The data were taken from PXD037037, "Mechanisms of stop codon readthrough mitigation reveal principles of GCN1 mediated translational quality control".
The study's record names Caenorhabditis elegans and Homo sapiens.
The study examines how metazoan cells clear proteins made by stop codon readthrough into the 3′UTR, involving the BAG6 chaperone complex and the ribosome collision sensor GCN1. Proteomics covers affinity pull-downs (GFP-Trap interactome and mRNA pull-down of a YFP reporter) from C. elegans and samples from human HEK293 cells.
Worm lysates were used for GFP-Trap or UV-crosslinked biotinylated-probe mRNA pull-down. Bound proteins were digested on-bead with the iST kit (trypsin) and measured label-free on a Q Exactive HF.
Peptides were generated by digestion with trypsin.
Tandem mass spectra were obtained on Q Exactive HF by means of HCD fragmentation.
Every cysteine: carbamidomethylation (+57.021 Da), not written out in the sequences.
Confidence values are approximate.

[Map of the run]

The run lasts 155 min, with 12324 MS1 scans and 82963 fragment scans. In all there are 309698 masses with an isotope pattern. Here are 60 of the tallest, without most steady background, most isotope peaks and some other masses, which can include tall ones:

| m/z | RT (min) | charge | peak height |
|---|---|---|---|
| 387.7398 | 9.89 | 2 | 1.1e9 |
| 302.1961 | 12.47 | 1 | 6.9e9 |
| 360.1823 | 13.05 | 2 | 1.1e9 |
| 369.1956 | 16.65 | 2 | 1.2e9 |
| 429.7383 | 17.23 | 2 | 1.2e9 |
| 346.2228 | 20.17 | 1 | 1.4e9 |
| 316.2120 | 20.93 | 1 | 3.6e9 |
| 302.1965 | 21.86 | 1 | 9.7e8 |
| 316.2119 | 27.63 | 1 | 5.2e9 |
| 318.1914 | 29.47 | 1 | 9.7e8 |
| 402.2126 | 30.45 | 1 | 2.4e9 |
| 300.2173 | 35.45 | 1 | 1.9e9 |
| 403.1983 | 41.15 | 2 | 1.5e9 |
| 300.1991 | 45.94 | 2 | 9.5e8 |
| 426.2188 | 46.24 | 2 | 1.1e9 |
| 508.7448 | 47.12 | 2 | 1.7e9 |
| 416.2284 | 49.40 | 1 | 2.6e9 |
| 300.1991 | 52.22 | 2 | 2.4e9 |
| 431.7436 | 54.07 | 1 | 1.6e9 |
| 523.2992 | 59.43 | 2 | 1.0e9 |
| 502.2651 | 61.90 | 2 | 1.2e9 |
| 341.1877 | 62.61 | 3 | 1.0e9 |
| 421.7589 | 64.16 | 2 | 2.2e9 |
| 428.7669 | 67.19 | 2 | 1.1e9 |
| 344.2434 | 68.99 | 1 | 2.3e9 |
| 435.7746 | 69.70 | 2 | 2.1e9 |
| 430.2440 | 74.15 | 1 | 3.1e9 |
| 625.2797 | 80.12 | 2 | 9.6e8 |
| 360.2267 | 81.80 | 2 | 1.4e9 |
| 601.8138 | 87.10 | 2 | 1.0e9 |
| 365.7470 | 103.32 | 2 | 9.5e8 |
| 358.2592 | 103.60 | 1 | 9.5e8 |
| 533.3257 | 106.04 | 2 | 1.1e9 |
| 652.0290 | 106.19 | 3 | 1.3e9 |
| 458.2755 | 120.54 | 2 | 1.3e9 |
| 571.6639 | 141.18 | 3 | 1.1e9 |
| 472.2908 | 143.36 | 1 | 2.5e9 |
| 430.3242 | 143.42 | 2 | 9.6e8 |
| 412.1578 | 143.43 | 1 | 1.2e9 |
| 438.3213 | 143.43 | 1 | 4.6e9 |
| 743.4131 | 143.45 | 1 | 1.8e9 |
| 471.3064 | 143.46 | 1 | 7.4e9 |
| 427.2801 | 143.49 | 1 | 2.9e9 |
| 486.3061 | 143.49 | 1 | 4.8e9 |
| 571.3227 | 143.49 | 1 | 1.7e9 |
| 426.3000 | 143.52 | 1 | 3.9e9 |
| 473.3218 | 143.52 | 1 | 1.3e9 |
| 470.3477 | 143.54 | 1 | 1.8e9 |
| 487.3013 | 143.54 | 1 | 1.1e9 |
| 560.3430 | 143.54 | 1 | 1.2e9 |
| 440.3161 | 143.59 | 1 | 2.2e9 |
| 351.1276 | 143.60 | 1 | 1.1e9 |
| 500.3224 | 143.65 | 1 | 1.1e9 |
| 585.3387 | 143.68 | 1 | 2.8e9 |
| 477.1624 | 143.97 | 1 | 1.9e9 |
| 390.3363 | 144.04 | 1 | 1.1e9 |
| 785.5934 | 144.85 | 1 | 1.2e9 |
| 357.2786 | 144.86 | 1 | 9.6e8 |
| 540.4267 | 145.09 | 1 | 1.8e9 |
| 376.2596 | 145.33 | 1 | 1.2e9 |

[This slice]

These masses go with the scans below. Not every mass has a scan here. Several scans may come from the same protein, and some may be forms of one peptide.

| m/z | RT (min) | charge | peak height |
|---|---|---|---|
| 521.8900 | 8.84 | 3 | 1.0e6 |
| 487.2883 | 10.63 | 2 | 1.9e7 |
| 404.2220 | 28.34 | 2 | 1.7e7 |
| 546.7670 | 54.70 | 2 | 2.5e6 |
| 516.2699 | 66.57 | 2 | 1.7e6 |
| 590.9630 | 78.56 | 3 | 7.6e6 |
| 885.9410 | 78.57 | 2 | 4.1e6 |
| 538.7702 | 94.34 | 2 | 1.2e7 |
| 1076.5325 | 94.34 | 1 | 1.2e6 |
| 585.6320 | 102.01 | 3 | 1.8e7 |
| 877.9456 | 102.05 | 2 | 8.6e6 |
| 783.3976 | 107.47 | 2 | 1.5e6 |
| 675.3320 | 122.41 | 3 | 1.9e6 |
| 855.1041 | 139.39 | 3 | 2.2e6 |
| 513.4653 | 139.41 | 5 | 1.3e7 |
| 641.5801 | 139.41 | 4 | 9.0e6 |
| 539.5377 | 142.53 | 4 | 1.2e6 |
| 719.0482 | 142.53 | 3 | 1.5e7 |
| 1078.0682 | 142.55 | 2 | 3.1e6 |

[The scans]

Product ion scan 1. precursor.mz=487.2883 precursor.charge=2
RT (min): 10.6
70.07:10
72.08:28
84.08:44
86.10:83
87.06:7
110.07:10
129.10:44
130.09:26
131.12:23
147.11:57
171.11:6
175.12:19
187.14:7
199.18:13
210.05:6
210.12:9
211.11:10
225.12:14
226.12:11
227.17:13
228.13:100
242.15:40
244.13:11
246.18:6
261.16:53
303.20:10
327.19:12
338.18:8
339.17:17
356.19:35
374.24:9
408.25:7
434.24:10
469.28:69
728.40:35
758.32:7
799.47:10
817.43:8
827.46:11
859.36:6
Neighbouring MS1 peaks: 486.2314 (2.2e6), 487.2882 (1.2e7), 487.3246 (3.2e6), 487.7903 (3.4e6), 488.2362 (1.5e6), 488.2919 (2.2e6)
Peptide: [+28.0313]-KSAPTTGGVK
ID confidence: 35%
Runners-up: none found
Source protein: Histone H3.3 type 1 (his-71, Q10453) (or a close relative), if the peptide is right
Peak assignments: immonium P = 70.07, immonium V = 72.08, immonium K-NH3 = 84.08, y1-H2O = 129.10, y1-NH3 = 130.09, y1 = 147.11, y2 = 246.18, y3 = 303.20, b7-H2O(2+) = 327.19, b8 = 728.40, a9 = 799.47, b9 = 827.46

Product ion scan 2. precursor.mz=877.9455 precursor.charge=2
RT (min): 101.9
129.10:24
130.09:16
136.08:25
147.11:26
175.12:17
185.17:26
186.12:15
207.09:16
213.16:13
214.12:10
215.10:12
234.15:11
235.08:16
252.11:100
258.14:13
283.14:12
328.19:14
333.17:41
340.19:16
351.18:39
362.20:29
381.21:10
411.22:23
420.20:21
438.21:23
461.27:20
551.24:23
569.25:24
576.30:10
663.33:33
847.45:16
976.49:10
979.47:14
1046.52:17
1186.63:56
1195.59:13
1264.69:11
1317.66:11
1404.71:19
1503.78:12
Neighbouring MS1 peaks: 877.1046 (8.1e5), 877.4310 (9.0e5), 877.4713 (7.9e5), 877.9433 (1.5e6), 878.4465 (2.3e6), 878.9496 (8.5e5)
Peptide: HNVSMPIEAISDVSQK
ID confidence: 99%
Runners-up: none found
Source protein: Protein containing ALS2cr12 (ALS2CR12) signature (B0507.8, Q22882)
Peak assignments: y1-H2O = 129.10, y1-NH3 = 130.09, y1 = 147.11, internal NV-CO = 186.12, internal NV = 214.12, internal DV = 215.10, b2-NH3 = 235.08, b2 = 252.11, y2-NH3 = 258.14, b3-H2O = 333.17, internal PIE = 340.19, b3 = 351.18, y3 = 362.20, internal PIEA = 411.22, b4-H2O = 420.20, b4 = 438.21, y4 = 461.27, b5-H2O = 551.24, b5 = 569.25, y5 = 576.30, y6 = 663.33, y8 = 847.45, y9 = 976.49, b9 = 979.47, y11 = 1186.63, y12 = 1317.66, y13 = 1404.71, y14 = 1503.78

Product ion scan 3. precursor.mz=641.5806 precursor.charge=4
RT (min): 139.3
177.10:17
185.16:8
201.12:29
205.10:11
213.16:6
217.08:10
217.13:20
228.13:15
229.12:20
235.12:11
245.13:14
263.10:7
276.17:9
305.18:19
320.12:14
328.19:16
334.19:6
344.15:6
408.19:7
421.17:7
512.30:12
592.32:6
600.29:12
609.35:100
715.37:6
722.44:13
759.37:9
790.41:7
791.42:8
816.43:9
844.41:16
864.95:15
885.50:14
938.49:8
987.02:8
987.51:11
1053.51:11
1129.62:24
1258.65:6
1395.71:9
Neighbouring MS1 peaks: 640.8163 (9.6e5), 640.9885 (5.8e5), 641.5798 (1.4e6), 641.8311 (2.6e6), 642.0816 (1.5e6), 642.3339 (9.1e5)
Peptide: VAGFDTPFPHVHEPFYLPTVHR
ID confidence: 99%
Runners-up: none found
Source protein: 2-oxoisovalerate dehydrogenase subunit beta, mitochondrial (bckd-1b, Q93619)
Peak assignments: internal GF-CO = 177.10, internal TV = 201.12, internal GF = 205.10, internal DT = 217.08, internal PF-CO = 217.13, b3 = 228.13, internal PH = 235.12, internal PF = 245.13, internal FD = 263.10, y5(2+) = 305.18, internal GFD = 320.12, internal PHV = 334.19, internal GFDT = 421.17, y4 = 512.30, y5-NH3 = 592.32, internal PHVHE = 600.29, y5 = 609.35, internal PFPHVH = 715.37, y6 = 722.44, y13(2+) = 816.43, y14(2+) = 864.95, y7 = 885.50, y15(2+) = 938.49, y16(2+) = 987.02, y16(2+) 13C = 987.51, y9 = 1129.62, y10 = 1258.65, y11 = 1395.71

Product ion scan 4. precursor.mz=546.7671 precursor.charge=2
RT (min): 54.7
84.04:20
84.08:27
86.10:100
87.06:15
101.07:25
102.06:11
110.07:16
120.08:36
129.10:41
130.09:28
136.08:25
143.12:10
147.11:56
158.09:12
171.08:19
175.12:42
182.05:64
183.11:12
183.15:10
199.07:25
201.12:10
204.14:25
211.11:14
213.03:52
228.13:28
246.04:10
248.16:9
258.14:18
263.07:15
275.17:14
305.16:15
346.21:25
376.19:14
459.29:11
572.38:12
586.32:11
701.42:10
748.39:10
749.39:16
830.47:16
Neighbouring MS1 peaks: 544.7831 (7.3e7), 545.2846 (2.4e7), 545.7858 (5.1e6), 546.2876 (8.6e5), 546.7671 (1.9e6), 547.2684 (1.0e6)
Peptide: DM[+15.9949]EELLAQK
ID confidence: 99%
Runners-up: none found
Source protein: Protein containing ALS2cr12 (ALS2CR12) signature (B0507.8, Q22882)
Peak assignments: immonium E-H2O = 84.04, immonium K-NH3 = 84.08, immonium L/I = 86.10, immonium Q = 101.07, immonium E = 102.06, y1-H2O = 129.10, y1-NH3 = 130.09, y1 = 147.11, b2-CH4SO = 199.07, y2-NH3 = 258.14, b2 = 263.07, y2 = 275.17, y3 = 346.21, y4 = 459.29, y5 = 572.38, y6 = 701.42, y7 = 830.47

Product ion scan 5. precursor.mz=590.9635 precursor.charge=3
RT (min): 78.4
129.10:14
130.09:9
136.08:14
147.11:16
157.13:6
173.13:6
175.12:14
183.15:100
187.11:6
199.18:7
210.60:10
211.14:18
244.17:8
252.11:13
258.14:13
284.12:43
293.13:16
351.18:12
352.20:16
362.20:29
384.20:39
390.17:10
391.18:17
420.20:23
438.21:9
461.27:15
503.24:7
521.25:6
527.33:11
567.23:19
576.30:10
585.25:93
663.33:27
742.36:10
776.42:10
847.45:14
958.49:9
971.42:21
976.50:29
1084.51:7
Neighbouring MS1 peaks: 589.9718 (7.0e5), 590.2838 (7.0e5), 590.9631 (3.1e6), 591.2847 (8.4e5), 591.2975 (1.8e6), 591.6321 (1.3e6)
Compared with scan 2, this peptide measures about 15.99 Da heavier. Shared peaks include scan 2's b4, y1, y3, y4, y5, y6, y8 and y9. Shifted by that mass: that scan's b5 to 585.25.
Peptide: HNVSM[+15.9949]PIEAISDVSQK
ID confidence: 99%
Runners-up: none found
Source protein: Protein containing ALS2cr12 (ALS2CR12) signature (B0507.8, Q22882)
Peak assignments: y1-H2O = 129.10, y1-NH3 = 130.09, y1 = 147.11, internal PI-CO = 183.15, internal VS = 187.11, b4-H2O(2+) = 210.60, internal PI = 211.14, b2 = 252.11, y2-NH3 = 258.14, b5-H2O(2+) = 284.12, b5(2+) = 293.13, b3 = 351.18, y3 = 362.20, b4-H2O = 420.20, b4 = 438.21, y4 = 461.27, b5-CH4SO = 521.25, b5-H2O = 567.23, y5 = 576.30, b5 = 585.25, y6 = 663.33, y7 = 776.42, y8 = 847.45, y9-H2O = 958.49, y9 = 976.50

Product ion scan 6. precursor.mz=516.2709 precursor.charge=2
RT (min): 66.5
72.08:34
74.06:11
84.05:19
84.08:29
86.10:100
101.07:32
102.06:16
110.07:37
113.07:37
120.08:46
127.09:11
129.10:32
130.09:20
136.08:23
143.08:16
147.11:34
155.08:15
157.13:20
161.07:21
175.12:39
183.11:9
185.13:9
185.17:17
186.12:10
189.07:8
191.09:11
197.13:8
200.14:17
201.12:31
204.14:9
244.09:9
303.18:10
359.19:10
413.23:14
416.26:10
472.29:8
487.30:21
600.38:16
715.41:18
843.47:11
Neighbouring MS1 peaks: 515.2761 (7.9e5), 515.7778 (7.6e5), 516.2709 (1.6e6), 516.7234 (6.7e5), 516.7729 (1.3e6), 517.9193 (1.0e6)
Peptide: GMQDLAIQR
ID confidence: 99%
Runners-up: none found
Source protein: Protein containing ALS2cr12 (ALS2CR12) signature (B0507.8, Q22882)
Peak assignments: immonium Q-NH3 = 84.05, immonium L/I = 86.10, immonium Q = 101.07, a2 = 161.07, y1 = 175.12, b2 = 189.07, y2 = 303.18, y7-H2O(2+) = 413.23, y3 = 416.26, y4 = 487.30, y5 = 600.38, y6 = 715.41, y7 = 843.47

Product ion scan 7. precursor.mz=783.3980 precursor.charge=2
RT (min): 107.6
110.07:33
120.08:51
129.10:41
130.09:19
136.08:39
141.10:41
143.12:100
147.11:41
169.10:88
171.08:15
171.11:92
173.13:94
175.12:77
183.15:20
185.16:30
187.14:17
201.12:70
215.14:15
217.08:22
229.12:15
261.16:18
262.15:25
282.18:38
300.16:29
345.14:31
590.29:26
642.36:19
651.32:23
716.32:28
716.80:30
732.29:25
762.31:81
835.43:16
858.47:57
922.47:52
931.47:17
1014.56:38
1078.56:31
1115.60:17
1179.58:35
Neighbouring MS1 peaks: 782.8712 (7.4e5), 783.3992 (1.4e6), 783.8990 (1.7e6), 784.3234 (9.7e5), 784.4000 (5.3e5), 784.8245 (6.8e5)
Peptide: AVESTGVSALLM[+15.9949]ESR
ID confidence: 99%
Runners-up: none found
Source protein: Beta-catenin-like protein hmp-2 (hmp-2, O44326)
Peak assignments: a2 = 143.12, b2 = 171.11, y1 = 175.12, y2 = 262.15, b3 = 300.16, y5 = 651.32, y7 = 835.43, y8-CH4SO = 858.47, y8 = 922.47, y10-CH4SO = 1014.56, y10 = 1078.56, y11-CH4SO = 1115.60

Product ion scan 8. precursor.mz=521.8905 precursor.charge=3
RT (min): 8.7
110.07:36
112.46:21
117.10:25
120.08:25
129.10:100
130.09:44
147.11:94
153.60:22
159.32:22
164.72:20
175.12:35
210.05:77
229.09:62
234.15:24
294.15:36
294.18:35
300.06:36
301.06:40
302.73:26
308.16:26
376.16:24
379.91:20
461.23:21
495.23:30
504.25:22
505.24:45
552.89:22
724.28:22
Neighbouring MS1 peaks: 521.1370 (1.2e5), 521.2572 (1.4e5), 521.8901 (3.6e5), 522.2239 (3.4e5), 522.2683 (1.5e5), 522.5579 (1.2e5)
Peptide: unknown

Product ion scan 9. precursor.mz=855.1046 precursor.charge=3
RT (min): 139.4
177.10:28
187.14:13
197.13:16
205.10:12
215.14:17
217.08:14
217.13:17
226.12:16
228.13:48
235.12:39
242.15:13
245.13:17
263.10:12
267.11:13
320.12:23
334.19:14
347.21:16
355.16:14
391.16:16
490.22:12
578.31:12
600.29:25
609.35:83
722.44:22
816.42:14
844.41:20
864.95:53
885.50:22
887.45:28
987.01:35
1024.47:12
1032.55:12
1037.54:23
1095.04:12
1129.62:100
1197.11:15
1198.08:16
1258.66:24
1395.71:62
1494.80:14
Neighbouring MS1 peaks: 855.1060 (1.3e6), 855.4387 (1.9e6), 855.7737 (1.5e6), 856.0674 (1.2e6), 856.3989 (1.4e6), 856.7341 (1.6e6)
The same neutral mass as scan 3, at another charge and at about the same time. Shared peaks include that scan's y6, y7, y9, y10, y11, y13(2+), y14(2+) and y16(2+).
Peptide: VAGFDTPFPHVHEPFYLPTVHR
ID confidence: 99%
Runners-up: none found
Source protein: 2-oxoisovalerate dehydrogenase subunit beta, mitochondrial (bckd-1b, Q93619)
Peak assignments: internal GF-CO = 177.10, internal GF = 205.10, internal DT = 217.08, internal PF-CO = 217.13, b3 = 228.13, internal PH = 235.12, internal PF = 245.13, internal FD = 263.10, internal HE = 267.11, internal GFD = 320.12, internal PHV = 334.19, internal AGFD = 391.16, b5 = 490.22, internal PFPHV = 578.31, internal PHVHE = 600.29, y5 = 609.35, y6 = 722.44, y13(2+) = 816.42, y14(2+) = 864.95, y7 = 885.50, y16(2+) = 987.01, y8 = 1032.55, y17(2+) = 1037.54, y18(2+) = 1095.04, y9 = 1129.62, y20(2+) = 1197.11, y10 = 1258.66, y11 = 1395.71, y12 = 1494.80

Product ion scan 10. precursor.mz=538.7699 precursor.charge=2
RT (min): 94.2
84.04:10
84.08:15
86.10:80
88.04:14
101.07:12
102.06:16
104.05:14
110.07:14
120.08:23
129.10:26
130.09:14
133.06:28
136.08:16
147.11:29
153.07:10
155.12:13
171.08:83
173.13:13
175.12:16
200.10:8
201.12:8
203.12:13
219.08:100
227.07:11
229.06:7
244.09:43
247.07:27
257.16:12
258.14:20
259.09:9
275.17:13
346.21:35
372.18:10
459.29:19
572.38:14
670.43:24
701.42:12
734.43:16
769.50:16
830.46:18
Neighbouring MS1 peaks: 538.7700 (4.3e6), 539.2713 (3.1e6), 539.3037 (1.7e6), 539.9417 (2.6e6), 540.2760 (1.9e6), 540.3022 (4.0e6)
Relative to scan 4, this peptide measures about 15.99 Da lighter. Shared peaks include that scan's y1, y2, y3, y4, y5, y6 and y7. Shifted by that mass: that scan's b2 to 247.07.
Peptide: DMEELLAQK
ID confidence: 99%
Runners-up: none found
Source protein: Protein containing ALS2cr12 (ALS2CR12) signature (B0507.8, Q22882)
Peak assignments: immonium E-H2O = 84.04, immonium K-NH3 = 84.08, immonium L/I = 86.10, a1 = 88.04, immonium Q = 101.07, immonium E = 102.06, immonium M = 104.05, y1-H2O = 129.10, y1-NH3 = 130.09, y1 = 147.11, internal AQ = 200.10, a2 = 219.08, b2-H2O = 229.06, b2 = 247.07, y2-H2O = 257.16, y2-NH3 = 258.14, internal EE = 259.09, y2 = 275.17, y3 = 346.21, internal EEL = 372.18, y4 = 459.29, y5 = 572.38, y6 = 701.42, y7 = 830.46

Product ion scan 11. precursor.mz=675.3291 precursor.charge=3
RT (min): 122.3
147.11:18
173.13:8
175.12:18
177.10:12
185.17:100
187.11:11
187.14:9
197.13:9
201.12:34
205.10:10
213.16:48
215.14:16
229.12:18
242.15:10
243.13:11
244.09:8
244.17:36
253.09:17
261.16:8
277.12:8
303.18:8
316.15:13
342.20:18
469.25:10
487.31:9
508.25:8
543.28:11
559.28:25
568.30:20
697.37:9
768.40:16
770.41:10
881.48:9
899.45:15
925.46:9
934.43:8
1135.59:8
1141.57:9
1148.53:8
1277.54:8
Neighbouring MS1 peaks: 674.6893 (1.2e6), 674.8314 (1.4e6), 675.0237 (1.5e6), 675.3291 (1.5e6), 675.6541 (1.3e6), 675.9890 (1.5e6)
Peptide: SDLVDVQSMGM[+15.9949]QDLAIQR isolated at M+2
ID confidence: 35%
Runners-up: SDLVDVQSM[+15.9949]GMQDLAIQR isolated at M+2 - 20%
Same sequence; the site is what is uncertain.
Source protein: Protein containing ALS2cr12 (ALS2CR12) signature (B0507.8, Q22882), if the peptide is right
Peak assignments (first sequence): y1 = 175.12, y2 = 303.18, b3 = 316.15, y4 = 487.31

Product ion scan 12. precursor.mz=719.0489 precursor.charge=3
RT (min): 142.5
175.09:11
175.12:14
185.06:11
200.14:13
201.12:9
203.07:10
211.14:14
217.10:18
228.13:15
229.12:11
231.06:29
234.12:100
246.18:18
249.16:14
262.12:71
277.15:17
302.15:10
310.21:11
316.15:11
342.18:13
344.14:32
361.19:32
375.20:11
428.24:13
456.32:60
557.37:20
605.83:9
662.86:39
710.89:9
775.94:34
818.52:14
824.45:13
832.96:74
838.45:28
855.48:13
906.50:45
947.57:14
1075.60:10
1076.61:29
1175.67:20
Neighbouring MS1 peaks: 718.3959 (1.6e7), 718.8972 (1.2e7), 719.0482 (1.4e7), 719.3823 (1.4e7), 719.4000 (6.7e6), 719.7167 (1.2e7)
Peptide: DDLFNIINNLQPIAENRR
ID confidence: 90%
Runners-up: none found
Source protein: Protein containing ALS2cr12 (ALS2CR12) signature (B0507.8, Q22882)
Peak assignments: y1 = 175.12, a2 = 203.07, b2 = 231.06, a3 = 316.15, internal INN = 342.18, b3 = 344.14, internal LFN = 375.20, y7(2+) = 428.24, y10(2+) = 605.83, y11(2+) = 662.86, y12-NH3(2+) = 710.89, y13(2+) = 775.94, y14-NH3(2+) = 824.45, y14(2+) = 832.96, y7-NH3 = 838.45, y7 = 855.48, y15(2+) = 906.50

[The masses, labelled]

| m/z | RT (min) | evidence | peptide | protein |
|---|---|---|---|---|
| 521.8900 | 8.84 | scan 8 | unknown | - |
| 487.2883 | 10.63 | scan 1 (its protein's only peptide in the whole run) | [+28.0313]-KSAPTTGGVK (only a guess) | his-71 (or a close relative), if the peptide is right (rests on one peptide) |
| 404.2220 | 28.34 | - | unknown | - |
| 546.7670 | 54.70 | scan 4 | DM[+15.9949]EELLAQK | Protein containing ALS2cr12 (ALS2CR12) signature (Q22882) |
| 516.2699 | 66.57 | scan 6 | GMQDLAIQR | Protein containing ALS2cr12 (ALS2CR12) signature (Q22882) |
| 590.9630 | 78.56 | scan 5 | HNVSM[+15.9949]PIEAISDVSQK | Protein containing ALS2cr12 (ALS2CR12) signature (Q22882) |
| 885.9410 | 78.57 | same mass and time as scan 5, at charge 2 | HNVSM[+15.9949]PIEAISDVSQK | Protein containing ALS2cr12 (ALS2CR12) signature (Q22882) |
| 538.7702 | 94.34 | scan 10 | DMEELLAQK | Protein containing ALS2cr12 (ALS2CR12) signature (Q22882) |
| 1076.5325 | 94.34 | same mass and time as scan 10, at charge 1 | DMEELLAQK | Protein containing ALS2cr12 (ALS2CR12) signature (Q22882) |
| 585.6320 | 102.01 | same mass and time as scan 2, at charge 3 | HNVSMPIEAISDVSQK | Protein containing ALS2cr12 (ALS2CR12) signature (Q22882) |
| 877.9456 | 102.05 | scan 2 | HNVSMPIEAISDVSQK | Protein containing ALS2cr12 (ALS2CR12) signature (Q22882) |
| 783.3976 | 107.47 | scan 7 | AVESTGVSALLM[+15.9949]ESR | hmp-2 |
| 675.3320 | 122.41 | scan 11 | SDLVDVQSMGM[+15.9949]QDLAIQR isolated at M+2 (only a guess) | Protein containing ALS2cr12 (ALS2CR12) signature (Q22882), if the peptide is right |
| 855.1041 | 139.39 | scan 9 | VAGFDTPFPHVHEPFYLPTVHR | bckd-1b |
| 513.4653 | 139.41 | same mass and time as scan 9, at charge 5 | VAGFDTPFPHVHEPFYLPTVHR | bckd-1b |
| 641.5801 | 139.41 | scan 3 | VAGFDTPFPHVHEPFYLPTVHR | bckd-1b |
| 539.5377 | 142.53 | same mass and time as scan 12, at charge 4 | DDLFNIINNLQPIAENRR | Protein containing ALS2cr12 (ALS2CR12) signature (Q22882) |
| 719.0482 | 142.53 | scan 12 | DDLFNIINNLQPIAENRR | Protein containing ALS2cr12 (ALS2CR12) signature (Q22882) |
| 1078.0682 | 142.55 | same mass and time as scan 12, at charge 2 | DDLFNIINNLQPIAENRR | Protein containing ALS2cr12 (ALS2CR12) signature (Q22882) |

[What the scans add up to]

- Scans 2, 4, 5, 6, 10 and 12: 4 peptides of Protein containing ALS2cr12 (ALS2CR12) signature (B0507.8, Q22882). These scans cover residues 150-158, 207-215, 349-366 and 376-391 of its 396 residues. Scan 11 may belong here too.